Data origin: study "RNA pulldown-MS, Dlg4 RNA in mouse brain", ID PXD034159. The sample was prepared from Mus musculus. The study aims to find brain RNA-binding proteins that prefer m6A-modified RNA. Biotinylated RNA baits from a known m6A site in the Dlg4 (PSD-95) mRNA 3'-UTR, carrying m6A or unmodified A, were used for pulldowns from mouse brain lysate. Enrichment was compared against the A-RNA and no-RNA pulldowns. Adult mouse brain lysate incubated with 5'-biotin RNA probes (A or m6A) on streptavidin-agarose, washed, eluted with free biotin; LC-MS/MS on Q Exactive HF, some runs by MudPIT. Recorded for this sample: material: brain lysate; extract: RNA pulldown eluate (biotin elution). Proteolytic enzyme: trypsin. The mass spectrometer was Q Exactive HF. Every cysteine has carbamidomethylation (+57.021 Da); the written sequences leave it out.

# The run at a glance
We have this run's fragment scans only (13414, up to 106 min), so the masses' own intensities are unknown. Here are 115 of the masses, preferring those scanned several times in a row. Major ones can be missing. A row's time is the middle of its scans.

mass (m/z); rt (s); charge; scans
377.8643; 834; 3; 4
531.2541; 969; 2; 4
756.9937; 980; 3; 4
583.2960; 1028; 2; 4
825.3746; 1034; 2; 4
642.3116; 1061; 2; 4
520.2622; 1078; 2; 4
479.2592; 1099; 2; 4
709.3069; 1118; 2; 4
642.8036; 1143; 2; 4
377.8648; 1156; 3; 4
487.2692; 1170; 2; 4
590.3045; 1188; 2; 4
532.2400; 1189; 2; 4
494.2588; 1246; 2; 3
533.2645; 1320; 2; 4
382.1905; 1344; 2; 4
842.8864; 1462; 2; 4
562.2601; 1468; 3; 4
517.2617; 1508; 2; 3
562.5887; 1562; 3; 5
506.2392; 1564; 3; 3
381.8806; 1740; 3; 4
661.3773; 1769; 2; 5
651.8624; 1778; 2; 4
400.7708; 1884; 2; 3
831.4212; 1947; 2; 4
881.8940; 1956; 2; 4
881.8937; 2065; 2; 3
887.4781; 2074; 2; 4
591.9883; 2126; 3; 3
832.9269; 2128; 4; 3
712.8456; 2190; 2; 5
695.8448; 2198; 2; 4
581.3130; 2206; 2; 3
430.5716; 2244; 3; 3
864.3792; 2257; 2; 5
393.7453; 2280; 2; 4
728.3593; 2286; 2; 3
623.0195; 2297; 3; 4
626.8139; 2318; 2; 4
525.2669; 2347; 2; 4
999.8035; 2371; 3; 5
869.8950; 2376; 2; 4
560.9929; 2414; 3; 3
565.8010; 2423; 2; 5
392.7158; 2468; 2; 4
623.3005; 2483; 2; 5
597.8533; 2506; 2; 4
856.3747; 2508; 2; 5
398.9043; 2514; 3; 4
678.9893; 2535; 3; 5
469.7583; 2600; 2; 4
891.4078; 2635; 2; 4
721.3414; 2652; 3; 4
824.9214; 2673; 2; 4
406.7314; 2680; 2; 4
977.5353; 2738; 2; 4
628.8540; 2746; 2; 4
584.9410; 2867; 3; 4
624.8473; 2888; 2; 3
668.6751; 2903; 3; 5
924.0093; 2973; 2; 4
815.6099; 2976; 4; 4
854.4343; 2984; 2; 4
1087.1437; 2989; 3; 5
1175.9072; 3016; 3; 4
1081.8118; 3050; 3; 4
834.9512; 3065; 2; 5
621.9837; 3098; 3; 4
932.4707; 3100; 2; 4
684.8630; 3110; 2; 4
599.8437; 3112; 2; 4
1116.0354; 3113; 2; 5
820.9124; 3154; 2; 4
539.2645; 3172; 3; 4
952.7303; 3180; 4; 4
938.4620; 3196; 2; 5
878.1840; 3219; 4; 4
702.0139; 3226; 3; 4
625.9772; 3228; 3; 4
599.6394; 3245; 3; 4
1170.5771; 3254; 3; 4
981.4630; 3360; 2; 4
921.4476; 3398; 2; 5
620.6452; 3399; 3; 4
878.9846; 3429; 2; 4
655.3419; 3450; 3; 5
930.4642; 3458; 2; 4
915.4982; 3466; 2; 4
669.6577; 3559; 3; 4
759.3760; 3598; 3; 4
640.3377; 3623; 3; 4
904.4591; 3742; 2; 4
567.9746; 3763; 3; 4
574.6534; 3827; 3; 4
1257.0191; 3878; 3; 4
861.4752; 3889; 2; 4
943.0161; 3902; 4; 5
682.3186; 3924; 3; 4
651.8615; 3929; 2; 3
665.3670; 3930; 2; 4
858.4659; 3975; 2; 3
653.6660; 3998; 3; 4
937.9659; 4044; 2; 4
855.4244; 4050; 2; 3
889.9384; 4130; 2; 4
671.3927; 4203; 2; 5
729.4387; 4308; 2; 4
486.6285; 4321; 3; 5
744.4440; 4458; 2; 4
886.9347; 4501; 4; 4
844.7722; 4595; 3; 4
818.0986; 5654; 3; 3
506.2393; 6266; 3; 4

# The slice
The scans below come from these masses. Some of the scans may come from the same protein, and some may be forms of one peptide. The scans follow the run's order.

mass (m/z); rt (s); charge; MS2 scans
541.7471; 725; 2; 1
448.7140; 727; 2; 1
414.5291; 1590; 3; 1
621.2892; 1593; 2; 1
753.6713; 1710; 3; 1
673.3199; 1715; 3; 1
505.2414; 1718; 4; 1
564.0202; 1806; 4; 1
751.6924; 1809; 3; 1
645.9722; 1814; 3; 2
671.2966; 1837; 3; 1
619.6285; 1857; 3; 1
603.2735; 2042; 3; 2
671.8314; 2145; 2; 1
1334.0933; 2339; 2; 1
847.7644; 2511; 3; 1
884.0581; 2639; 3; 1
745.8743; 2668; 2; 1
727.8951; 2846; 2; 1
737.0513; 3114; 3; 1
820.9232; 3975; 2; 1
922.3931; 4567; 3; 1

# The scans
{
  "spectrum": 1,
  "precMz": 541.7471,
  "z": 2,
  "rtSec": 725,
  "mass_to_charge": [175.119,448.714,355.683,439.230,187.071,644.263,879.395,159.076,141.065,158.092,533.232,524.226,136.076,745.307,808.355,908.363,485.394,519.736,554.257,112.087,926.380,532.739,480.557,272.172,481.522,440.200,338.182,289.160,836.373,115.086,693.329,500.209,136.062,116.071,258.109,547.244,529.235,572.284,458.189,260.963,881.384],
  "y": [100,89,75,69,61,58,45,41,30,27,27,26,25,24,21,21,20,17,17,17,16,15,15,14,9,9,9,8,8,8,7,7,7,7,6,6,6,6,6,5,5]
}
Leading candidate: GEADRDTYR (confidence 99%)
Protein: Small ribosomal subunit protein eS10 (Rps10, P63325)
Ion assignments:
* 112.087 = immonium R-NH3
* 136.076 = immonium Y
* 158.092 = y1-NH3
* 159.076 = a2
* 175.119 = y1
* 187.071 = b2
* 258.109 = b3
* 338.182 = y2
* 355.683 = y5^2+
* 439.230 = y3
* 440.200 = y7-NH3^2+
* 448.714 = y7^2+
* 529.235 = b5
* 532.739 = prec-H2O^2+
* 533.232 = prec-NH3^2+
* 554.257 = y4
* 644.263 = b6
* 693.329 = y5-NH3
* 745.307 = b7
* 808.355 = y6-NH3
* 879.395 = y7-NH3

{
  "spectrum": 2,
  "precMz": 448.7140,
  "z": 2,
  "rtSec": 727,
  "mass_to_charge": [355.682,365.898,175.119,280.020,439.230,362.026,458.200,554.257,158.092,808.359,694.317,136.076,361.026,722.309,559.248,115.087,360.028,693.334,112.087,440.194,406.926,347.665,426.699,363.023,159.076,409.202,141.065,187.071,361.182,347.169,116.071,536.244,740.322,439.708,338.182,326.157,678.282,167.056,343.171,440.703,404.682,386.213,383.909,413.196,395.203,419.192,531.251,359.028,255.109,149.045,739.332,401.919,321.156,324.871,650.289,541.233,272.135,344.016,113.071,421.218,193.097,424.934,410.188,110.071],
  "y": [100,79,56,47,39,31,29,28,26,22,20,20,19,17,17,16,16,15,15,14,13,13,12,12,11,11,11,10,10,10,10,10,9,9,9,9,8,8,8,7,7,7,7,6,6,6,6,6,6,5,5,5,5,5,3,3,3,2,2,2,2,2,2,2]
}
Compared with scan 1, the neutral mass is about 186.07 Da lighter. Shared peaks include scan 1's y1, y2, y3, y4 and y5^2+. Moved by the same mass: scan 1's b5 to 343.171 (b3 here), b6 to 458.200 (b4 here), b7 to 559.248 (b5 here).
Leading candidate: ADRDTYR (confidence 99%)
Protein: Small ribosomal subunit protein eS10 (Rps10, P63325)
Ion assignments:
* 112.087 = immonium R-NH3
* 136.076 = immonium Y
* 158.092 = y1-NH3
* 159.076 = a2
* 175.119 = y1
* 187.071 = b2
* 272.135 = internal-DR
* 321.156 = y2-NH3
* 338.182 = y2
* 343.171 = b3
* 347.169 = y5-NH3^2+
* 355.682 = y5^2+
* 404.682 = y6-NH3^2+
* 413.196 = y6^2+
* 421.218 = y3-H2O
* 439.230 = y3
* 439.708 = prec-H2O^2+
* 458.200 = b4
* 531.251 = a5
* 536.244 = y4-H2O
* 541.233 = b5-H2O
* 554.257 = y4
* 559.248 = b5
* 693.334 = y5-NH3
* 694.317 = a6
* 722.309 = b6
* 808.359 = y6-NH3

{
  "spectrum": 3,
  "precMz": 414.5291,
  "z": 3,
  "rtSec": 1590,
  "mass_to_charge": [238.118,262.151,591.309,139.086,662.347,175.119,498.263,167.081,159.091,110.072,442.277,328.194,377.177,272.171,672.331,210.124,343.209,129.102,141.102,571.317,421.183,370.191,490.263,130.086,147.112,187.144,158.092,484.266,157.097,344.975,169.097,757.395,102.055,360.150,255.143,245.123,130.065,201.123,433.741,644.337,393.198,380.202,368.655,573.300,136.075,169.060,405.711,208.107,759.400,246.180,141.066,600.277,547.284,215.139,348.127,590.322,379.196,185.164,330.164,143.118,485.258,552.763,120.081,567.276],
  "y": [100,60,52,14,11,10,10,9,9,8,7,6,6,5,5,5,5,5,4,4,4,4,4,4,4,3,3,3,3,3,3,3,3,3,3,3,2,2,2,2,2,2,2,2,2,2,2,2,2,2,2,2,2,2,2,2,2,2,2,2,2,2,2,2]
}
Leading candidate: M(+15.99)AEHWEVAPR (confidence 90%)
Protein: YLP motif-containing protein 1 (Ylpm1, Q9R0I7)
Ion assignments:
* 102.055 = immonium E
* 110.072 = immonium H
* 158.092 = y1-NH3
* 159.091 = immonium W
* 175.119 = y1
* 255.143 = y2-NH3
* 272.171 = y2
* 343.209 = y3
* 348.127 = b3
* 370.191 = y6-H2O^2+
* 379.196 = y6^2+
* 393.198 = prec-CH4SO^3+
* 421.183 = b4-CH4SO
* 442.277 = y4
* 571.317 = y5
* 757.395 = y6

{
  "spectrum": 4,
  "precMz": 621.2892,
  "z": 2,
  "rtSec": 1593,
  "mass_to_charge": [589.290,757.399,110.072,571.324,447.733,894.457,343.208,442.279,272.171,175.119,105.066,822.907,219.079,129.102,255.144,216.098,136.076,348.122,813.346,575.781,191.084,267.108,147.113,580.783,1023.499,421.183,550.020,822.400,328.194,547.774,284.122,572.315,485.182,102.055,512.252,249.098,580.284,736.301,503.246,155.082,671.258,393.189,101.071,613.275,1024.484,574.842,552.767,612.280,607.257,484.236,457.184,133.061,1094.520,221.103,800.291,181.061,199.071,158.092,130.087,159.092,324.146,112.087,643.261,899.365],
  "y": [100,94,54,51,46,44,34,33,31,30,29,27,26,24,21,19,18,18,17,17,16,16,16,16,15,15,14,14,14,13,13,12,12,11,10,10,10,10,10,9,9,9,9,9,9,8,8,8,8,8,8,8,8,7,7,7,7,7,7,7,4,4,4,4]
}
The same neutral mass as scan 3, at another charge and at about the same time. Shared peaks include scan 3's b3, y1, y2, y3, y4, y5 and y6.
Leading candidate: M(+15.99)AEHWEVAPR (confidence 99%)
Protein: YLP motif-containing protein 1 (Ylpm1, Q9R0I7)
Ion assignments:
* 102.055 = immonium E
* 110.072 = immonium H
* 112.087 = immonium R-NH3
* 155.082 = b2-CH4SO
* 158.092 = y1-NH3
* 159.092 = immonium W
* 175.119 = y1
* 191.084 = a2
* 219.079 = b2
* 249.098 = internal-EH-H2O
* 255.144 = y2-NH3
* 267.108 = internal-EH
* 272.171 = y2
* 284.122 = b3-CH4SO
* 324.146 = internal-HW
* 343.208 = y3
* 348.122 = b3
* 421.183 = b4-CH4SO
* 442.279 = y4
* 447.733 = y7^2+
* 457.184 = a4
* 485.182 = b4
* 503.246 = y8-H2O^2+
* 512.252 = y8^2+
* 547.774 = y9^2+
* 571.324 = y5
* 589.290 = prec-CH4SO^2+
* 607.257 = b5-CH4SO
* 612.280 = prec-H2O^2+
* 643.261 = a5
* 671.258 = b5
* 736.301 = b6-CH4SO
* 757.399 = y6
* 894.457 = y7
* 899.365 = b7
* 1023.499 = y8

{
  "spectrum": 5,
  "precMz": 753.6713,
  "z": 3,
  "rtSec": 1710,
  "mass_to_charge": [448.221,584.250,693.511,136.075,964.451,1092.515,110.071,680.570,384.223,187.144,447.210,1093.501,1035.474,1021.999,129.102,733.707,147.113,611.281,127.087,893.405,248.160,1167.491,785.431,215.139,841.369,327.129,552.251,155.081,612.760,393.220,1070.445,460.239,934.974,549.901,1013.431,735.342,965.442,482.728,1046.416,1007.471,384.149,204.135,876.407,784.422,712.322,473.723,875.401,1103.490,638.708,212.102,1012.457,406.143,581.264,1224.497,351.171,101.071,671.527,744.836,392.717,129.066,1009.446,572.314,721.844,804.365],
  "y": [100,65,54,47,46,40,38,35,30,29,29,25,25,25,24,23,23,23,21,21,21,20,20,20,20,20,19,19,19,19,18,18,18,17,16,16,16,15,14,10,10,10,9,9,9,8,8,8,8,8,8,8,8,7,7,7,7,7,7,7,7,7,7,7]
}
Leading candidate: SAHGPLGDSAAAGPGGDTEYPM(+15.99)GK (confidence 99%)
Protein: Serine/threonine-protein kinase BRSK2 (Brsk2, Q69Z98)
Ion assignments:
* 101.071 = internal-AG-CO
* 110.071 = immonium H
* 127.087 = internal-GP-CO
* 129.066 = internal-AG
* 129.102 = y1-H2O
* 136.075 = immonium Y
* 147.113 = y1
* 155.081 = internal-GP
* 204.135 = y2
* 212.102 = internal-GPG
* 327.129 = internal-PGGD
* 351.171 = y3
* 384.223 = y4-CH4SO
* 447.210 = b10^2+
* 448.221 = y4
* 473.723 = b11-H2O^2+
* 482.728 = b11^2+
* 552.251 = y11-CH4SO^2+
* 584.250 = y11^2+
* 611.281 = y5
* 612.760 = y12^2+
* 735.342 = b8
* 804.365 = b9-H2O
* 841.369 = y7
* 875.401 = b10-H2O
* 893.405 = b10
* 964.451 = b11
* 1013.431 = y9
* 1035.474 = b12
* 1070.445 = y10
* 1092.515 = b13
* 1167.491 = y11
* 1224.497 = y12

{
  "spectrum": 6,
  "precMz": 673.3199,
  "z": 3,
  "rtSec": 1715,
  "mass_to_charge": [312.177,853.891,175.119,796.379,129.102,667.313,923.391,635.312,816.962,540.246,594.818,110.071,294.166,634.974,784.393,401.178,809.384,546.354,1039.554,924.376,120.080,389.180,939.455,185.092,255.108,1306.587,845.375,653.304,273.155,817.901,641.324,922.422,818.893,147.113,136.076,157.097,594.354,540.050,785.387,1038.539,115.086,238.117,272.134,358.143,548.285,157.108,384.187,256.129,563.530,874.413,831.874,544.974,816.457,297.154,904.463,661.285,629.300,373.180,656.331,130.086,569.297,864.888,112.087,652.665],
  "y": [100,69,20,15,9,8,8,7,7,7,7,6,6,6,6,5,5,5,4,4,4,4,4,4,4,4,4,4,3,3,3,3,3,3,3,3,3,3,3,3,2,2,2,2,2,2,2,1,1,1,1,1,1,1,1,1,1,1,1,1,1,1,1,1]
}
Leading candidate: DREPYFDRPSNITDHR (confidence 99%)
Protein: YLP motif-containing protein 1 (Ylpm1, Q9R0I7)
Ion assignments:
* 110.071 = immonium H
* 112.087 = immonium R-NH3
* 120.080 = immonium F
* 136.076 = immonium Y
* 157.097 = internal-PS-CO
* 157.108 = y1-H2O
* 175.119 = y1
* 185.092 = internal-PS
* 255.108 = b2-NH3
* 272.134 = b2
* 294.166 = y2-H2O
* 312.177 = y2
* 373.180 = a3
* 401.178 = b3
* 540.246 = b8^2+
* 548.285 = y9^2+
* 634.974 = y15^3+
* 635.312 = y15^3+ isotope
* 661.285 = b5
* 667.313 = prec-H2O^3+
* 796.379 = b13^2+
* 809.384 = y13^2+
* 845.375 = b14-NH3^2+
* 853.891 = b14^2+
* 922.422 = b15^2+
* 923.391 = b7
* 939.455 = y8

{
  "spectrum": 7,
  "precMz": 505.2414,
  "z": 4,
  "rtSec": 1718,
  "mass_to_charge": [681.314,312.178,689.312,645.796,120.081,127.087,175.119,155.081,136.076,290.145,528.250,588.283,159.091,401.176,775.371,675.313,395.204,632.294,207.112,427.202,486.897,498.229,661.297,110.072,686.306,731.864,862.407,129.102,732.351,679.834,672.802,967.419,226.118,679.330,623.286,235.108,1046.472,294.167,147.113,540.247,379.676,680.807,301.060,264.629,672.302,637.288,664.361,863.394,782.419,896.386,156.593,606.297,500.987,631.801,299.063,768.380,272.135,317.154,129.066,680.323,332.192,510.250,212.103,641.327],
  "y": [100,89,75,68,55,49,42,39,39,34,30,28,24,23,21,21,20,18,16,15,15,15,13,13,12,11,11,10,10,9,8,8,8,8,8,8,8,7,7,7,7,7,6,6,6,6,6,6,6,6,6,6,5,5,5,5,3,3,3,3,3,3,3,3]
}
Same neutral mass as scan 6, in a different charge state and at about the same time. Shared peaks include scan 6's b2, b3, b5, b8^2+, y1 and y2.
Leading candidate: DREPYFDRPSNITDHR (confidence 99%)
Protein: YLP motif-containing protein 1 (Ylpm1, Q9R0I7)
Ion assignments:
* 110.072 = immonium H
* 120.081 = immonium F
* 136.076 = immonium Y
* 156.593 = y2^2+
* 175.119 = y1
* 264.629 = y4^2+
* 272.135 = b2
* 294.167 = y2-H2O
* 312.178 = y2
* 401.176 = b3
* 427.202 = y3
* 498.229 = b4
* 500.987 = prec-NH3^4+
* 528.250 = y4
* 540.247 = b8^2+
* 623.286 = b10-H2O^2+
* 632.294 = b10^2+
* 641.327 = y5
* 661.297 = b5
* 679.330 = y11^2+
* 679.834 = y11^2+ isotope
* 680.807 = b11-NH3^2+
* 689.312 = b11^2+

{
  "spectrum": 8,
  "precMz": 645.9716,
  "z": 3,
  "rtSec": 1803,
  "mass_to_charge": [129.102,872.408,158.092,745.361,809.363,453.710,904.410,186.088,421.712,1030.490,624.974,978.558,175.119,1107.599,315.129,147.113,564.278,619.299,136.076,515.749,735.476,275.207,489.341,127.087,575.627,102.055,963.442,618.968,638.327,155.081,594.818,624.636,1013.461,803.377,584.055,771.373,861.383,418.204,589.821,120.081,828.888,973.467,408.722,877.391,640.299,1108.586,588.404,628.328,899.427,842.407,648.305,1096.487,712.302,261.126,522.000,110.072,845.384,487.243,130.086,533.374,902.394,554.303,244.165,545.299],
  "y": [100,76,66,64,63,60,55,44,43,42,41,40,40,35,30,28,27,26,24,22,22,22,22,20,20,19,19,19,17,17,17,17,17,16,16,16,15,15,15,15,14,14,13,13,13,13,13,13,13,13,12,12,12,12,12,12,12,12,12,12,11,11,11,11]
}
Leading candidate: KSDRPPYEGPPM(+15.99)FGGER (confidence 99%)
Protein: YLP motif-containing protein 1 (Ylpm1, Q9R0I7)
Ion assignments:
* 102.055 = immonium E
* 120.081 = immonium F
* 136.076 = immonium Y
* 158.092 = y1-NH3
* 175.119 = y1
* 418.204 = y4
* 421.712 = y8-CH4SO^2+
* 453.710 = y8^2+
* 487.243 = b8^2+
* 515.749 = b9^2+
* 564.278 = b10^2+
* 624.636 = prec-CH4SO^3+
* 640.299 = prec-NH3^3+
* 648.305 = y6-CH4SO
* 712.302 = y6
* 745.361 = y7-CH4SO
* 771.373 = y14-CH4SO^2+
* 803.377 = y14^2+
* 809.363 = y7
* 872.408 = b16-H2O^2+
* 904.410 = y16^2+
* 963.442 = y9
* 973.467 = b8
* 1013.461 = b9-NH3
* 1030.490 = b9

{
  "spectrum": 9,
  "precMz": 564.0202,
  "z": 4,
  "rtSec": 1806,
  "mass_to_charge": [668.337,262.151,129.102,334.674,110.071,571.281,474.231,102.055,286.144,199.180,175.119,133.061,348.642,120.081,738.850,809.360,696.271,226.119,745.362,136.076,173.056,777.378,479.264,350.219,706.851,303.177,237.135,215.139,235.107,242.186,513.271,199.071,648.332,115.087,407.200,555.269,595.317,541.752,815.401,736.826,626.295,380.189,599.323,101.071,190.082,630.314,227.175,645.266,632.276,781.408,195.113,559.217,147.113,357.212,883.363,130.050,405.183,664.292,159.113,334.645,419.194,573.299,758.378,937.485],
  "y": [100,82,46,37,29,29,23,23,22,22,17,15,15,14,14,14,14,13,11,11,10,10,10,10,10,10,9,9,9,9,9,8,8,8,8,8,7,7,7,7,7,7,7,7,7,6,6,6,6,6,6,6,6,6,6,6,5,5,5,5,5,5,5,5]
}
Leading candidate: LKDFGSEPQM(+15.99)ADHLPPPDSR (confidence 99%)
Protein: YLP motif-containing protein 1 (Ylpm1, Q9R0I7)
Ion assignments:
* 101.071 = immonium Q
* 102.055 = immonium E
* 110.071 = immonium H
* 120.081 = immonium F
* 175.119 = y1
* 195.113 = internal-PP
* 226.119 = internal-PQ
* 242.186 = b2
* 262.151 = y2
* 286.144 = y5^2+
* 334.674 = y6^2+
* 357.212 = b3
* 380.189 = b7-H2O^2+
* 474.231 = y4
* 559.217 = internal-PQM(+15.99)AD
* 571.281 = y5
* 626.295 = y11^2+
* 648.332 = b6
* 668.337 = y6
* 706.851 = y13-CH4SO^2+
* 736.826 = b13^2+
* 738.850 = y13^2+
* 777.378 = b7

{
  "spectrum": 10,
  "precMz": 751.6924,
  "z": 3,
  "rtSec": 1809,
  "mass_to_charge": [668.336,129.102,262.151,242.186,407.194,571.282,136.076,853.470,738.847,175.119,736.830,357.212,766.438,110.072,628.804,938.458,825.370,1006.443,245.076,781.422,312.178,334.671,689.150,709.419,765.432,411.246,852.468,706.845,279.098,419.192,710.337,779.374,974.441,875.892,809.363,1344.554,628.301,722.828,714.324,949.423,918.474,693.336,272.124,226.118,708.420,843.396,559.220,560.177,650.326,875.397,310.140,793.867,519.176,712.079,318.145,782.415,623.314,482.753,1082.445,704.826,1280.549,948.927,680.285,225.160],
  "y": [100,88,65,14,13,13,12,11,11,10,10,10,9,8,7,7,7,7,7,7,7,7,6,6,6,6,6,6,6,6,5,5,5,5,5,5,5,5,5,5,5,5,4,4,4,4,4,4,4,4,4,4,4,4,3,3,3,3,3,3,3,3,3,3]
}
Same neutral mass as scan 9, at another charge and at about the same time. The peaks in common include that scan's b3, b13^2+, y1, y2, y5, y6, y6^2+ and y13^2+.
Leading candidate: LKDFGSEPQM(+15.99)ADHLPPPDSR (confidence 99%)
Protein: YLP motif-containing protein 1 (Ylpm1, Q9R0I7)
Ion assignments:
* 110.072 = immonium H
* 175.119 = y1
* 225.160 = b2-NH3
* 226.118 = internal-PQ
* 242.186 = b2
* 262.151 = y2
* 310.140 = internal-PPD
* 334.671 = y6^2+
* 357.212 = b3
* 407.194 = internal-PPPD
* 559.220 = internal-PQM(+15.99)AD
* 571.282 = y5
* 650.326 = y6-H2O
* 668.336 = y6
* 706.845 = y13-CH4SO^2+
* 736.830 = b13^2+
* 738.847 = y13^2+
* 781.422 = y7
* 843.396 = y16-CH4SO^2+
* 875.397 = y16^2+
* 875.892 = y16^2+ isotope
* 918.474 = y8
* 948.927 = y17^2+
* 949.423 = y17^2+ isotope
* 974.441 = y18-CH4SO^2+
* 1006.443 = y18^2+

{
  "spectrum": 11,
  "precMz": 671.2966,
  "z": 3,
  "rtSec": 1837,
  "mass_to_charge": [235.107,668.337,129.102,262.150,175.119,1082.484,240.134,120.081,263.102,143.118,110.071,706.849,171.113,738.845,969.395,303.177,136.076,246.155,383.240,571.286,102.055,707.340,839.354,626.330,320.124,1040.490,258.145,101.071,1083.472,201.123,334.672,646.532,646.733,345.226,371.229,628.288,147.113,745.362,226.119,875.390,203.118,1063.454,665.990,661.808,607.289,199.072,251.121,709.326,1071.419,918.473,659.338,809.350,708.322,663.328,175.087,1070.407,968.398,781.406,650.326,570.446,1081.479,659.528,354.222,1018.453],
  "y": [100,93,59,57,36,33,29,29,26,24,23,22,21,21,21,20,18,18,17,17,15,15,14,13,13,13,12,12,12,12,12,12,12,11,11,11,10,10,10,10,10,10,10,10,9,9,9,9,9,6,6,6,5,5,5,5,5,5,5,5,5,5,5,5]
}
Relative to scan 9, the neutral mass is about 241.18 Da lighter. The peaks in common include scan 9's y1, y2, y5, y6, y6^2+ and y13^2+.
Leading candidate: DFGSEPQM(+15.99)ADHLPPPDSR (confidence 99%)
Protein: YLP motif-containing protein 1 (Ylpm1, Q9R0I7)
Ion assignments:
* 101.071 = immonium Q
* 102.055 = immonium E
* 110.071 = immonium H
* 120.081 = immonium F
* 175.119 = y1
* 226.119 = internal-PQ
* 235.107 = a2
* 262.150 = y2
* 263.102 = b2
* 320.124 = b3
* 334.672 = y6^2+
* 571.286 = y5
* 650.326 = y6-H2O
* 668.337 = y6
* 706.849 = y13-CH4SO^2+
* 738.845 = y13^2+
* 781.406 = y7
* 809.350 = b15-H2O^2+
* 875.390 = y16^2+
* 918.473 = y8

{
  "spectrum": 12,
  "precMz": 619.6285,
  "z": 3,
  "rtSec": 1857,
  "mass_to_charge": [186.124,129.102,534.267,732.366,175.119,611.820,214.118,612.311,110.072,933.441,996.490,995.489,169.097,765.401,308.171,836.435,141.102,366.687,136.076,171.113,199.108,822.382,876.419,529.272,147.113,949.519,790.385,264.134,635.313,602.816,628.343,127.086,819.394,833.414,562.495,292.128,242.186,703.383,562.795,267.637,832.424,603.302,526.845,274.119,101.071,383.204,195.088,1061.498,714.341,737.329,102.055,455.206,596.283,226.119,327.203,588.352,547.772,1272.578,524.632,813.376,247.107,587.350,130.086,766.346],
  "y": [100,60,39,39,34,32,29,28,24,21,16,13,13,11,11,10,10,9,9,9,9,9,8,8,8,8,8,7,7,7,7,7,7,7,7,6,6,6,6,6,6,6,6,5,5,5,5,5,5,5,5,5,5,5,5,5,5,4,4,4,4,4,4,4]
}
Leading candidate: NVLGHM(+15.99)QQGGSPTPFDR (confidence 99%)
Protein: ATP-dependent 6-phosphofructokinase, muscle type (Pfkm, P47857)
Ion assignments:
* 101.071 = immonium Q
* 110.072 = immonium H
* 171.113 = internal-LG
* 175.119 = y1
* 186.124 = a2
* 195.088 = internal-GH
* 199.108 = internal-PT
* 214.118 = b2
* 267.637 = y4^2+
* 308.171 = internal-LGH
* 327.203 = b3
* 366.687 = y6^2+
* 455.206 = internal-LGHM(+15.99)
* 534.267 = y4
* 635.313 = y5
* 732.366 = y6
* 737.329 = y13^2+
* 790.385 = y15-CH4SO^2+
* 813.376 = y15-H2O^2+
* 819.394 = y7
* 822.382 = y15^2+
* 876.419 = y8
* 933.441 = y9
* 1061.498 = y10

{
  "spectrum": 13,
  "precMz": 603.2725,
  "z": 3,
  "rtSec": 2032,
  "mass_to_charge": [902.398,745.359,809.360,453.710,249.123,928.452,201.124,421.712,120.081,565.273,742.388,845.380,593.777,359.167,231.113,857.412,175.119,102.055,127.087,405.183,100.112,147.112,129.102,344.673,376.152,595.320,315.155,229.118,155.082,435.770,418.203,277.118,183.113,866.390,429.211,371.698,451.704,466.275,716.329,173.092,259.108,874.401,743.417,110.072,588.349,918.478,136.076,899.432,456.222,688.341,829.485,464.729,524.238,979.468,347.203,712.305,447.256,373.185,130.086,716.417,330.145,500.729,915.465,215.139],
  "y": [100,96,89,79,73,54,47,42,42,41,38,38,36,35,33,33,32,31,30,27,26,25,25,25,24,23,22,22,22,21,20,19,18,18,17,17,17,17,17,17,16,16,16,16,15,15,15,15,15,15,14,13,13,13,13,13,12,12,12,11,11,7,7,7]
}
Against scan 8, the neutral mass is about 128.10 Da lighter. The peaks in common include scan 8's y1, y4, y6, y7 and y8^2+. Moved by the same mass, divided by the ion's charge: scan 8's b8 to 845.380 (b7 here), b9 to 902.398 (b8 here), b9^2+ to 451.704 (b8^2+ here).
Leading candidate: SDRPPYEGPPM(+15.99)FGGER (confidence 99%)
Protein: YLP motif-containing protein 1 (Ylpm1, Q9R0I7)
Ion assignments:
* 102.055 = immonium E
* 120.081 = immonium F
* 136.076 = immonium Y
* 175.119 = y1
* 359.167 = b3
* 373.185 = y7-CH4SO^2+
* 405.183 = y7^2+
* 418.203 = y4
* 421.712 = y8-CH4SO^2+
* 451.704 = b8^2+
* 453.710 = y8^2+
* 456.222 = b4
* 565.273 = y5
* 688.341 = a6
* 712.305 = y6
* 716.329 = b6
* 745.359 = y7-CH4SO
* 809.360 = y7
* 845.380 = b7
* 874.401 = a8
* 899.432 = y9-CH4SO
* 902.398 = b8

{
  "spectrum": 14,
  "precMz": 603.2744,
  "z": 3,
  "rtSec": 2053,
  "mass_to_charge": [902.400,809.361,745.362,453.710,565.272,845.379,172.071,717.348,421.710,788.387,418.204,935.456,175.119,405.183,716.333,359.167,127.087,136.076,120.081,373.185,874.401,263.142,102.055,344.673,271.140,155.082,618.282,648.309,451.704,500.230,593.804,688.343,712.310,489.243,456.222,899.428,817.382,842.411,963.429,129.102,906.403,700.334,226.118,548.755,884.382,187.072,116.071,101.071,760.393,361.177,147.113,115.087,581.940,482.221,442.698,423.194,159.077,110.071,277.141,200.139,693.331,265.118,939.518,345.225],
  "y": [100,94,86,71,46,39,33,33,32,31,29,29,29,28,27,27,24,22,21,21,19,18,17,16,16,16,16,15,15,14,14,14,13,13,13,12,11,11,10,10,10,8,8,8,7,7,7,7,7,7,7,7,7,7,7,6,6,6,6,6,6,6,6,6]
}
Same precursor as scan 13 and at about the same time. The peaks in common include that scan's b8^2+, y1, y4, y5, y6, y7, y7^2+ and y8^2+.
Leading candidate: SDRPPYEGPPM(+15.99)FGGER (confidence 99%)
Protein: YLP motif-containing protein 1 (Ylpm1, Q9R0I7)
Ion assignments:
* 102.055 = immonium E
* 120.081 = immonium F
* 127.087 = internal-GP-CO
* 136.076 = immonium Y
* 155.082 = internal-GP
* 159.077 = internal-EG-CO
* 175.119 = y1
* 187.072 = internal-EG
* 277.141 = b5^2+
* 359.167 = b3
* 373.185 = y7-CH4SO^2+
* 405.183 = y7^2+
* 418.204 = y4
* 421.710 = y8-CH4SO^2+
* 423.194 = b7^2+
* 442.698 = b8-H2O^2+
* 451.704 = b8^2+
* 453.710 = y8^2+
* 456.222 = b4
* 482.221 = y9^2+
* 500.230 = b9^2+
* 548.755 = b10^2+
* 565.272 = y5
* 581.940 = prec-CH4SO^3+
* 648.309 = y6-CH4SO
* 688.343 = a6
* 712.310 = y6
* 716.333 = b6
* 745.362 = y7-CH4SO
* 809.361 = y7
* 817.382 = a7
* 842.411 = y8-CH4SO
* 845.379 = b7
* 874.401 = a8
* 884.382 = b8-H2O
* 902.400 = b8
* 906.403 = y8
* 963.429 = y9

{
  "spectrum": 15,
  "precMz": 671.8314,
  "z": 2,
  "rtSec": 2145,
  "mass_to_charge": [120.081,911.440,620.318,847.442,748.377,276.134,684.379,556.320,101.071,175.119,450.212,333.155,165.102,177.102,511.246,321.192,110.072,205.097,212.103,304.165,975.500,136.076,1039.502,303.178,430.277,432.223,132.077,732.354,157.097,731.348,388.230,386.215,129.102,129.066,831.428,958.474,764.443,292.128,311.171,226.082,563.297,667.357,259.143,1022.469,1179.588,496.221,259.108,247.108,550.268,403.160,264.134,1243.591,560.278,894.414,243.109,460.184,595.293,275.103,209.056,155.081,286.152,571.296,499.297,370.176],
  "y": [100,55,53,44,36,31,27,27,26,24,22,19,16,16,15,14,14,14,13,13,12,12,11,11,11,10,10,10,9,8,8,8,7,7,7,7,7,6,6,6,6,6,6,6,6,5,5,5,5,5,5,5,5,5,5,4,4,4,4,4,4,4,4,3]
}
Leading candidate: VGFQYQGIM(+15.99)QR (confidence 99%)
Protein: YLP motif-containing protein 1 (Ylpm1, Q9R0I7)
Ion assignments:
* 101.071 = immonium Q
* 120.081 = immonium F
* 129.102 = a2
* 136.076 = immonium Y
* 157.097 = b2
* 175.119 = y1
* 177.102 = internal-GF-CO
* 205.097 = internal-GF
* 264.134 = internal-QY-CO
* 276.134 = internal-FQ
* 286.152 = b3-H2O
* 292.128 = internal-QY
* 303.178 = y2
* 304.165 = b3
* 333.155 = internal-GFQ
* 386.215 = y3-CH4SO
* 432.223 = b4
* 450.212 = y3
* 496.221 = internal-GFQY
* 499.297 = y4-CH4SO
* 556.320 = y5-CH4SO
* 563.297 = y4
* 595.293 = b5
* 620.318 = y5
* 684.379 = y6-CH4SO
* 731.348 = y6-NH3
* 748.377 = y6
* 847.442 = y7-CH4SO
* 894.414 = y7-NH3
* 911.440 = y7
* 975.500 = y8-CH4SO
* 1022.469 = b9-H2O
* 1039.502 = y8
* 1179.588 = y10-CH4SO
* 1243.591 = y10

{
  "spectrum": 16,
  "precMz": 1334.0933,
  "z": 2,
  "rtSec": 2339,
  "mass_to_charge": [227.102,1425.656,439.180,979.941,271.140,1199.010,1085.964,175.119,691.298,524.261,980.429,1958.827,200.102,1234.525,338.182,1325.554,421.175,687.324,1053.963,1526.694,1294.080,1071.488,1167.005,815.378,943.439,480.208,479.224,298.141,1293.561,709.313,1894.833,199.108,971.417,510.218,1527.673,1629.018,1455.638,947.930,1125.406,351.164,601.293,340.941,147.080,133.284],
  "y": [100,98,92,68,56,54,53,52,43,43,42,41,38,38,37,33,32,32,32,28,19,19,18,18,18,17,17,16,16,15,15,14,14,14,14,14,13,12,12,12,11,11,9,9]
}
Leading candidate: QAAPEPDPSTM(+15.99)TPQEQQQYWYR (confidence 99%)
Protein: YLP motif-containing protein 1 (Ylpm1, Q9R0I7)
Ion assignments:
* 175.119 = y1
* 199.108 = internal-TP
* 200.102 = b2
* 227.102 = internal-PE
* 271.140 = b3
* 298.141 = internal-APE
* 338.182 = y2
* 351.164 = b4-NH3
* 439.180 = internal-PEPD
* 479.224 = b5-H2O
* 480.208 = b5-NH3
* 524.261 = y3
* 687.324 = y4
* 691.298 = b7-H2O
* 709.313 = b7
* 815.378 = y5
* 943.439 = y6
* 971.417 = y15-NH3^2+
* 979.941 = y15^2+
* 1071.488 = y7
* 1085.964 = y17^2+
* 1199.010 = y19^2+
* 1234.525 = y20^2+
* 1325.554 = prec-NH3^2+
* 1425.656 = y10
* 1526.694 = y11

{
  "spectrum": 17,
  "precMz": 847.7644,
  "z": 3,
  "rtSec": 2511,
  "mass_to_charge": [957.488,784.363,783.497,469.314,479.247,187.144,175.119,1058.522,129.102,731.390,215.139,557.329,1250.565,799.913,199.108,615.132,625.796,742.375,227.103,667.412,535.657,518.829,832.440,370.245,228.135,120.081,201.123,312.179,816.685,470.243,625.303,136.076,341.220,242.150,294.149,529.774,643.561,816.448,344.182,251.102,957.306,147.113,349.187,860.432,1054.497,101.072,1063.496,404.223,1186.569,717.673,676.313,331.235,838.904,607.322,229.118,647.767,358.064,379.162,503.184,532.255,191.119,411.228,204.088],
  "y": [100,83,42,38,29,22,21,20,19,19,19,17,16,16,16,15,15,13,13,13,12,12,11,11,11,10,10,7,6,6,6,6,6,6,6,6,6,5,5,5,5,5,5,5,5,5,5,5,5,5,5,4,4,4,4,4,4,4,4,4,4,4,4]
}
Leading candidate: KLQVPTPEEM(+15.99)SNLTPESSPELAK (confidence 90%)
Protein: Serine/threonine-protein kinase BRSK2 (Brsk2, Q69Z98)
Ion assignments:
* 101.072 = immonium Q
* 129.102 = y1-H2O
* 147.113 = y1
* 201.123 = y2-NH3
* 331.235 = y3
* 341.220 = internal-LQV
* 370.245 = b3
* 469.314 = b4
* 470.243 = y9-H2O^2+
* 479.247 = y9^2+
* 529.774 = y10^2+
* 557.329 = y5
* 667.412 = b6
* 731.390 = y7
* 742.375 = b13^2+
* 860.432 = y8
* 957.488 = y9

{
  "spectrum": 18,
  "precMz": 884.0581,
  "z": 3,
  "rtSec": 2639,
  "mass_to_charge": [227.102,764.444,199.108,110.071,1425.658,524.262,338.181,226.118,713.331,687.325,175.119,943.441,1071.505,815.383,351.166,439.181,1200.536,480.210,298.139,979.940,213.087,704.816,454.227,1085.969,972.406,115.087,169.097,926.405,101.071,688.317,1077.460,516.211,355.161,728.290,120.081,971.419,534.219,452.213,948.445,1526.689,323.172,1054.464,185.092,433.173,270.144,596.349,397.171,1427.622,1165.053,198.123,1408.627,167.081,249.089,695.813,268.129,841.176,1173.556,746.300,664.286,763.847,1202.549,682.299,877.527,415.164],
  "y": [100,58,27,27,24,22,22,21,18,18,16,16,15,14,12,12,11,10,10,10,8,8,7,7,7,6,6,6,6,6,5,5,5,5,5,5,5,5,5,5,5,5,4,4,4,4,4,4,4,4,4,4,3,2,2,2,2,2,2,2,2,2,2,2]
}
Relative to scan 16, the neutral mass is about 17.02 Da lighter. Shared peaks include scan 16's y4, y5, y6, y7, y10, y11, y15^2+ and y17^2+.
Leading candidate: (-17.03)-QAAPEPDPSTM(+15.99)TPQEQQQYWYR (confidence 99%)
Protein: YLP motif-containing protein 1 (Ylpm1, Q9R0I7)
Ion assignments:
* 101.071 = immonium Q
* 167.081 = internal-PS-H2O
* 169.097 = internal-AP
* 175.119 = y1
* 185.092 = internal-PS
* 199.108 = internal-TP
* 213.087 = internal-PD
* 226.118 = a3
* 227.102 = internal-PE
* 249.089 = internal-TM(+15.99)
* 298.139 = internal-APE
* 323.172 = a4
* 338.181 = y2
* 351.166 = b4
* 355.161 = internal-PQE
* 397.171 = internal-PDPS
* 433.173 = internal-PSTM(+15.99)
* 439.181 = internal-PEPD
* 452.213 = a5
* 480.210 = b5
* 524.262 = y3
* 534.219 = internal-PSTM(+15.99)T
* 687.325 = y4
* 704.816 = y10-NH3^2+
* 713.331 = y10^2+
* 763.847 = y11^2+
* 815.383 = y5
* 926.405 = y6-NH3
* 943.441 = y6
* 971.419 = y15-NH3^2+
* 979.940 = y15^2+
* 1054.464 = y7-NH3
* 1071.505 = y7
* 1077.460 = y17-NH3^2+
* 1085.969 = y17^2+
* 1200.536 = y8
* 1408.627 = y10-NH3
* 1425.658 = y10
* 1526.689 = y11

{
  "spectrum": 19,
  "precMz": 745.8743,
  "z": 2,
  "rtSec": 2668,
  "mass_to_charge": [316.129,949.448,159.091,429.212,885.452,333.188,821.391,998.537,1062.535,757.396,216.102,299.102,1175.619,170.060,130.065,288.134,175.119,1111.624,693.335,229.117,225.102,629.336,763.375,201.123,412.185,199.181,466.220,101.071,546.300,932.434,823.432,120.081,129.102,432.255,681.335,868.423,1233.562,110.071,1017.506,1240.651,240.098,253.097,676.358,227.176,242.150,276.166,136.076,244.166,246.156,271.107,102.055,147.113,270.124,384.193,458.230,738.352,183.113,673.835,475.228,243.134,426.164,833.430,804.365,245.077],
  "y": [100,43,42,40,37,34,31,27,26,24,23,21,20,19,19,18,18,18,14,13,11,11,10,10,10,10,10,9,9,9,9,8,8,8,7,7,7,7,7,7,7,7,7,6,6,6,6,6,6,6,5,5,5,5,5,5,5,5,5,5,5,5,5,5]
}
Leading candidate: WELLQQM(+15.99)NVGTR (confidence 90%)
Protein: Keratin, type II cytoskeletal 2 epidermal (KRT2, P35908, Homo sapiens) (or a close relative), a common contaminant
Ion assignments:
* 101.071 = immonium Q
* 102.055 = immonium E
* 159.091 = immonium W
* 175.119 = y1
* 199.181 = internal-LL-CO
* 227.176 = internal-LL
* 242.150 = internal-LQ
* 243.134 = internal-EL
* 276.166 = y2
* 288.134 = a2
* 316.129 = b2
* 333.188 = y3
* 429.212 = b3
* 432.255 = y4
* 466.220 = y8-H2O^2+
* 475.228 = y8^2+
* 546.300 = y5
* 629.336 = y6-CH4SO
* 693.335 = y6
* 757.396 = y7-CH4SO
* 804.365 = y7-NH3
* 821.391 = y7
* 885.452 = y8-CH4SO
* 949.448 = y8
* 998.537 = y9-CH4SO
* 1062.535 = y9
* 1111.624 = y10-CH4SO
* 1175.619 = y10

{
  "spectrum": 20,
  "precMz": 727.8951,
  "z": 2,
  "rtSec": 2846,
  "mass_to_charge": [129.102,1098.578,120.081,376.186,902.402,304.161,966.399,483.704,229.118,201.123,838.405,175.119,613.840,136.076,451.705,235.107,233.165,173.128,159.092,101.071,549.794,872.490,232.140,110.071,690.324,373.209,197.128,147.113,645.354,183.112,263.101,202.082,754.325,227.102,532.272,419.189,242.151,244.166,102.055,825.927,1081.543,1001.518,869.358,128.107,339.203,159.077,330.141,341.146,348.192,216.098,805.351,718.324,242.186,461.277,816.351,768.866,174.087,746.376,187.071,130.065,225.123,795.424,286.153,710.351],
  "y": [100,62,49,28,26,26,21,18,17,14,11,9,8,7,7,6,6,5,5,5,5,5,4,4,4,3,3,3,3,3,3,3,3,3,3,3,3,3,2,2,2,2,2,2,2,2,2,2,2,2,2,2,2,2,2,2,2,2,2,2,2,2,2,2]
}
Leading candidate: DLKPENLLLDER (confidence 98%)
Protein: Serine/threonine-protein kinase BRSK2 (Brsk2, Q69Z98) (or a close relative)
Ion assignments:
* 102.055 = immonium E
* 175.119 = y1
* 201.123 = a2
* 229.118 = b2
* 286.153 = y2-H2O
* 304.161 = y2
* 339.203 = b3-H2O
* 341.146 = internal-PEN
* 419.189 = y3
* 532.272 = y4
* 549.794 = y9^2+
* 613.840 = y10^2+
* 645.354 = y5
* 872.490 = y7
* 1001.518 = y8
* 1081.543 = y9-NH3
* 1098.578 = y9

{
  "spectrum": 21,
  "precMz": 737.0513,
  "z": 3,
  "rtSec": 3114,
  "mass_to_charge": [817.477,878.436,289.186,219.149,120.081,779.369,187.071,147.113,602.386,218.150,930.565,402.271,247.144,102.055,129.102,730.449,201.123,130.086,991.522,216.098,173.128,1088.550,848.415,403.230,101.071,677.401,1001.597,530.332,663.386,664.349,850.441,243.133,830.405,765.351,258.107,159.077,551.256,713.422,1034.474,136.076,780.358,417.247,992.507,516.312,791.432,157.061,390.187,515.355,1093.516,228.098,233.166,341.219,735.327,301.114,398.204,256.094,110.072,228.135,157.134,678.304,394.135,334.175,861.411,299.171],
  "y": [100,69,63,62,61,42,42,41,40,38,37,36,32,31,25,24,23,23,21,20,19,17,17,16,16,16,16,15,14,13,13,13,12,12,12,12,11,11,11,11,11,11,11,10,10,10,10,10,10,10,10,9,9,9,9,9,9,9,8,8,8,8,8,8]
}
Leading candidate: VFSSEQGLGESSALSQSIIAAK (confidence 99%)
Protein: YLP motif-containing protein 1 (Ylpm1, Q9R0I7)
Ion assignments:
* 101.071 = immonium Q
* 102.055 = immonium E
* 120.081 = immonium F
* 129.102 = y1-H2O
* 130.086 = y1-NH3
* 147.113 = y1
* 159.077 = internal-SA
* 187.071 = internal-GE
* 201.123 = y2-NH3
* 216.098 = internal-SQ
* 218.150 = y2
* 219.149 = a2
* 228.135 = internal-GLG
* 247.144 = b2
* 258.107 = internal-EQ
* 289.186 = y3
* 299.171 = internal-QGL
* 334.175 = b3
* 402.271 = y4
* 515.355 = y5
* 602.386 = y6
* 678.304 = b6
* 713.422 = y7-NH3
* 730.449 = y7
* 735.327 = b7
* 817.477 = y8
* 830.405 = b8-H2O
* 848.415 = b8
* 930.565 = y9
* 1001.597 = y10
* 1034.474 = b10

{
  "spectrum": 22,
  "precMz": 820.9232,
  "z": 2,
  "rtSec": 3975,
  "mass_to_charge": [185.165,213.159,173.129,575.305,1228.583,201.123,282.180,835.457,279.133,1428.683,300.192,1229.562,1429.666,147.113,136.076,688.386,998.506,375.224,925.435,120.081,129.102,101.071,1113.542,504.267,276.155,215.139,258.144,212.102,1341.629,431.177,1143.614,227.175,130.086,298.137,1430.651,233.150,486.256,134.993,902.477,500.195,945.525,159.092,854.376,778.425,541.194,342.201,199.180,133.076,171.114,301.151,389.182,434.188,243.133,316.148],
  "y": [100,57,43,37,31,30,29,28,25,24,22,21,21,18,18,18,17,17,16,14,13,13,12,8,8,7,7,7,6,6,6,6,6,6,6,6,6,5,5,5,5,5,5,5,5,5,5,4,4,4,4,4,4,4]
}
Leading candidate: VLSLDDYFIAEVEK (confidence 99%)
Protein: YLP motif-containing protein 1 (Ylpm1, Q9R0I7)
Ion assignments:
* 120.081 = immonium F
* 129.102 = y1-H2O
* 130.086 = y1-NH3
* 136.076 = immonium Y
* 147.113 = y1
* 173.129 = internal-LS-CO
* 185.165 = a2
* 201.123 = internal-LS
* 213.159 = b2
* 258.144 = y2-H2O
* 276.155 = y2
* 282.180 = b3-H2O
* 298.137 = internal-SLD-H2O
* 300.192 = b3
* 316.148 = internal-SLD
* 375.224 = y3
* 431.177 = internal-SLDD
* 486.256 = y4-H2O
* 504.267 = y4
* 541.194 = internal-DDYF
* 575.305 = y5
* 688.386 = y6
* 835.457 = y7
* 998.506 = y8
* 1113.542 = y9
* 1228.583 = y10
* 1428.683 = y12

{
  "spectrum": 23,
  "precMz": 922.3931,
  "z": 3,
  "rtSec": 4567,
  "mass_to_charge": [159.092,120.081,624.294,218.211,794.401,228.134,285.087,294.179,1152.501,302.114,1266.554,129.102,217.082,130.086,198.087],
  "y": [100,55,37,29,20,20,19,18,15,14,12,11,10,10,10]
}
Leading candidate: WDEDSFFGLWDTNDDQGLNSEFK (confidence 90%)
Protein: YLP motif-containing protein 1 (Ylpm1, Q9R0I7)
Ion assignments:
* 120.081 = immonium F
* 129.102 = y1-H2O
* 130.086 = y1-NH3
* 159.092 = immonium W
* 217.082 = internal-DT
* 228.134 = internal-LN
* 294.179 = y2
* 302.114 = b2
* 624.294 = y5
* 794.401 = y7
* 1152.501 = y10
* 1266.554 = y11

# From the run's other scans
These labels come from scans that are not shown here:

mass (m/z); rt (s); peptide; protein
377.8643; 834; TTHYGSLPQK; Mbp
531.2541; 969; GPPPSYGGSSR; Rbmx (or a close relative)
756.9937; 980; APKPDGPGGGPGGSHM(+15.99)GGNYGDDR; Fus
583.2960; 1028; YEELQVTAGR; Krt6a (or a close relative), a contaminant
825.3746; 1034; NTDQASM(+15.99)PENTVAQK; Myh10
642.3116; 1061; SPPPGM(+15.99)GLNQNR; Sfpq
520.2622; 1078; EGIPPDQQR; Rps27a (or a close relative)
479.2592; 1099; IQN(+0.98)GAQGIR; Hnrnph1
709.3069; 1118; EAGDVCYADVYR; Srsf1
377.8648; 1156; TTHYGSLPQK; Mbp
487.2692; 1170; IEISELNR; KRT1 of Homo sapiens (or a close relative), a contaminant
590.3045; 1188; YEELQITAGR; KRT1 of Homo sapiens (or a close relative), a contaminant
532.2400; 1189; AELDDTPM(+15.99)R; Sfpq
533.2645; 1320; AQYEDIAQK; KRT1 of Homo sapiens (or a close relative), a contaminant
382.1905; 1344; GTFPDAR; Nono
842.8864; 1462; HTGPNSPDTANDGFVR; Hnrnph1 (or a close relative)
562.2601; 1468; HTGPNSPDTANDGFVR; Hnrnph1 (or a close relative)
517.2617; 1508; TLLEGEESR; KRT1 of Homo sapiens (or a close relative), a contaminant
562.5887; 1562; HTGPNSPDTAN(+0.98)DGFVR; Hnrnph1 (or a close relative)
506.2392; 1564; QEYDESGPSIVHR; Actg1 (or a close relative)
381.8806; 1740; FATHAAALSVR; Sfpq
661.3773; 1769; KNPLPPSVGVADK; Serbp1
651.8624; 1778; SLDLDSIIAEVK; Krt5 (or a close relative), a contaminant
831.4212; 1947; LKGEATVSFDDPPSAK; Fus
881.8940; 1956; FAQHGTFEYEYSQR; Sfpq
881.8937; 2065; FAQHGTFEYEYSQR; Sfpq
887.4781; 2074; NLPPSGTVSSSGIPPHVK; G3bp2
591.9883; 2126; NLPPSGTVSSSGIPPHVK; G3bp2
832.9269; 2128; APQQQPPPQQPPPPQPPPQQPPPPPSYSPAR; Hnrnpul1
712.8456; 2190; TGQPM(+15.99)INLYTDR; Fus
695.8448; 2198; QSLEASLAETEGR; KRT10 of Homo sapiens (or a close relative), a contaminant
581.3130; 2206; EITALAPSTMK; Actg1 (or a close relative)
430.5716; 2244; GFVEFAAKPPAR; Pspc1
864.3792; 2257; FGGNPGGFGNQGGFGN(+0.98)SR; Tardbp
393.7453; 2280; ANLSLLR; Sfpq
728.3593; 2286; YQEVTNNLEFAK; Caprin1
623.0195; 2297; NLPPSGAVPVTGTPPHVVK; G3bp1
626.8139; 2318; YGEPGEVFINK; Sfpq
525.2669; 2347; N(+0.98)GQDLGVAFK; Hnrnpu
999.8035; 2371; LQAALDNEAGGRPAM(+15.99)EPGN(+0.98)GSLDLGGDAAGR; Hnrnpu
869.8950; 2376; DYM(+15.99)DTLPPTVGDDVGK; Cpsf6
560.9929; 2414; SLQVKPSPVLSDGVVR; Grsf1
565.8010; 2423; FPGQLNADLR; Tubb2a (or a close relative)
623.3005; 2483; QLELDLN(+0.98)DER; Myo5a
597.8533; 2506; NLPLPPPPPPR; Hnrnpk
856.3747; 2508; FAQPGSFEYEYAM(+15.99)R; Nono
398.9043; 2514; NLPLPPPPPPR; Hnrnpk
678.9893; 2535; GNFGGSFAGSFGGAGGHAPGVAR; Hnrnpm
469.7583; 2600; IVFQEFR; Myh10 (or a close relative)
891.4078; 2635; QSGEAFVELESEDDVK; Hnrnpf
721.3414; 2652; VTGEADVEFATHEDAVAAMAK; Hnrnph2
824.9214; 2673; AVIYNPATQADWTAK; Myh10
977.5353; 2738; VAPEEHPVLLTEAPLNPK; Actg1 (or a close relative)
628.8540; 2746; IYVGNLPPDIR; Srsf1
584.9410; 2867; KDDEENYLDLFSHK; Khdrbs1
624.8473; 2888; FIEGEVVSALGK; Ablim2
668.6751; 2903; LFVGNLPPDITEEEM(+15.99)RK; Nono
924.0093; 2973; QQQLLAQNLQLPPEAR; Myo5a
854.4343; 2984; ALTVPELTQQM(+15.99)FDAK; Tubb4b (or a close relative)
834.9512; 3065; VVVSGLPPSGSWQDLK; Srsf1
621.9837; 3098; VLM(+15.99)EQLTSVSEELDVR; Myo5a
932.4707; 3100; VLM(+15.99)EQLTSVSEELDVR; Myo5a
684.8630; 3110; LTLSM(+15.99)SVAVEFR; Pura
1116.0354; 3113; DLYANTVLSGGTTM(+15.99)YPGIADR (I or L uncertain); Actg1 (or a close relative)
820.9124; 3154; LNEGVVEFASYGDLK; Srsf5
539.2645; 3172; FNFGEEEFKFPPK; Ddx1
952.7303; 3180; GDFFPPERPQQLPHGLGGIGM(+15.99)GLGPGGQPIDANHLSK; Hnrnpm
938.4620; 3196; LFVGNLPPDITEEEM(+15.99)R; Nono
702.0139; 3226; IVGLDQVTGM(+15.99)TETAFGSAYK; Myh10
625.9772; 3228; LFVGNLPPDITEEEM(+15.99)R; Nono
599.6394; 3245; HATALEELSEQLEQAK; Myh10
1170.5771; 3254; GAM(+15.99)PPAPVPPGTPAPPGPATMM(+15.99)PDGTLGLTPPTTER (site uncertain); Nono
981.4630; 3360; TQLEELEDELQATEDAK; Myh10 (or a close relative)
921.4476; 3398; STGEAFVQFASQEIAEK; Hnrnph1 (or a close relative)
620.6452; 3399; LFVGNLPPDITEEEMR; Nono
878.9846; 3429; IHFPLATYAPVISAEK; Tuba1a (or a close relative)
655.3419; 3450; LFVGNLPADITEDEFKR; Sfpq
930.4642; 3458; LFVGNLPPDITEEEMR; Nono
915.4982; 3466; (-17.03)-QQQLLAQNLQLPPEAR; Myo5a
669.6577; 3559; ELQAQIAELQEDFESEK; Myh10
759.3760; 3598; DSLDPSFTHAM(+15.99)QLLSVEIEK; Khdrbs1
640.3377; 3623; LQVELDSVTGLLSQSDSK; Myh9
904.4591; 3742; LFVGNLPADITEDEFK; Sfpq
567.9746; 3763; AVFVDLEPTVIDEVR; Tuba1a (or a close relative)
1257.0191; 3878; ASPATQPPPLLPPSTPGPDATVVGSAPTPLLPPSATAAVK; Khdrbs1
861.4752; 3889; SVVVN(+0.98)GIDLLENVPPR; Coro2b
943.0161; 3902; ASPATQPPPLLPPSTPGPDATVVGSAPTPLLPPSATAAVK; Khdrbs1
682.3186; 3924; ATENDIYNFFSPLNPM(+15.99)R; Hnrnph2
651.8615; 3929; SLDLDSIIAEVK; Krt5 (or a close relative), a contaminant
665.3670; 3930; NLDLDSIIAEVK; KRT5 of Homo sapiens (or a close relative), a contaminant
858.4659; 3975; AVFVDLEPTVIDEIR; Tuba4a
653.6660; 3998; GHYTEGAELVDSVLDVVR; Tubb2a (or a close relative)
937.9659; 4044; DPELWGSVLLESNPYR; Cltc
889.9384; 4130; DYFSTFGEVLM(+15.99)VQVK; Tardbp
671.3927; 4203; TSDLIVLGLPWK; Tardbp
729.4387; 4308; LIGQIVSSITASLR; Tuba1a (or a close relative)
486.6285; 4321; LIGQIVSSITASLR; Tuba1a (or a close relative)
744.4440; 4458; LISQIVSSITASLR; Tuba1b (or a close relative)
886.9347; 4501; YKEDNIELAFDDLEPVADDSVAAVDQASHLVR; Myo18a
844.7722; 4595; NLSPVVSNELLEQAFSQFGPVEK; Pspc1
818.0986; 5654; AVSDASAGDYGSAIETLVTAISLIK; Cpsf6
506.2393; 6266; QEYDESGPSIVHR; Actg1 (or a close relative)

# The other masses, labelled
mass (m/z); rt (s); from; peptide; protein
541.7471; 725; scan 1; GEADRDTYR; Rps10
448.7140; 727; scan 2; ADRDTYR; Rps10
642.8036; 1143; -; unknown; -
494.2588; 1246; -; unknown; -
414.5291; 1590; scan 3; M(+15.99)AEHWEVAPR; Ylpm1
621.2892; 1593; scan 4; M(+15.99)AEHWEVAPR; Ylpm1
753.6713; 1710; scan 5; SAHGPLGDSAAAGPGGDTEYPM(+15.99)GK; Brsk2
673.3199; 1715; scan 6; DREPYFDRPSNITDHR; Ylpm1
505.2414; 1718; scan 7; DREPYFDRPSNITDHR; Ylpm1
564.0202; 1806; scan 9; LKDFGSEPQM(+15.99)ADHLPPPDSR; Ylpm1
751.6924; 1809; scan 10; LKDFGSEPQM(+15.99)ADHLPPPDSR; Ylpm1
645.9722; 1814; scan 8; KSDRPPYEGPPM(+15.99)FGGER; Ylpm1
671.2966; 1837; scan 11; DFGSEPQM(+15.99)ADHLPPPDSR; Ylpm1
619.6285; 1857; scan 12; NVLGHM(+15.99)QQGGSPTPFDR; Pfkm
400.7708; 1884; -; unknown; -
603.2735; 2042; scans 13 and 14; SDRPPYEGPPM(+15.99)FGGER; Ylpm1
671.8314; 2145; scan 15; VGFQYQGIM(+15.99)QR; Ylpm1
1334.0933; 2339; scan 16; QAAPEPDPSTM(+15.99)TPQEQQQYWYR; Ylpm1
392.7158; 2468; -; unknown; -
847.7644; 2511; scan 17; KLQVPTPEEM(+15.99)SNLTPESSPELAK; Brsk2
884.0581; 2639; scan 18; (-17.03)-QAAPEPDPSTM(+15.99)TPQEQQQYWYR; Ylpm1
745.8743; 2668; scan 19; WELLQQM(+15.99)NVGTR; KRT2 of Homo sapiens (or a close relative), a contaminant
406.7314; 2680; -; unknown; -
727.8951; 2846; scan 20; DLKPENLLLDER; Brsk2 (or a close relative)
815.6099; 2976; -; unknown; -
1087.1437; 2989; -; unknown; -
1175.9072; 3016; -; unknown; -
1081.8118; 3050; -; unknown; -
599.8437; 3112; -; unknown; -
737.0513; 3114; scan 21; VFSSEQGLGESSALSQSIIAAK; Ylpm1
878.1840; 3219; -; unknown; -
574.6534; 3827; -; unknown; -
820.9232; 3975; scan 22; VLSLDDYFIAEVEK; Ylpm1
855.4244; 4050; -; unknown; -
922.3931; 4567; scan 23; WDEDSFFGLWDTNDDQGLNSEFK; Ylpm1

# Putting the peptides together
- Scans 1 and 2: 2 peptides of Small ribosomal subunit protein eS10 (Rps10, P63325). These scans cover residues 120-128 of its 165 residues.
- Scans 3, 4, 6, 7, 8, 9, 10, 11, 13, 14, 15, 16, 18, 21, 22 and 23: 11 peptides of YLP motif-containing protein 1 (Ylpm1, Q9R0I7). These scans cover residues 229-250, 362-372, 662-683, 718-737, 816-838, 933-948, 1009-1025, 1108-1121 and 1223-1232 of its 1386 residues.
- Scans 5, 17 and 20: 3 peptides of Serine/threonine-protein kinase BRSK2 (Brsk2, Q69Z98). These scans cover residues 142-153, 497-519 and 697-720 of its 735 residues. 1 of the peptides could also come from a close relative.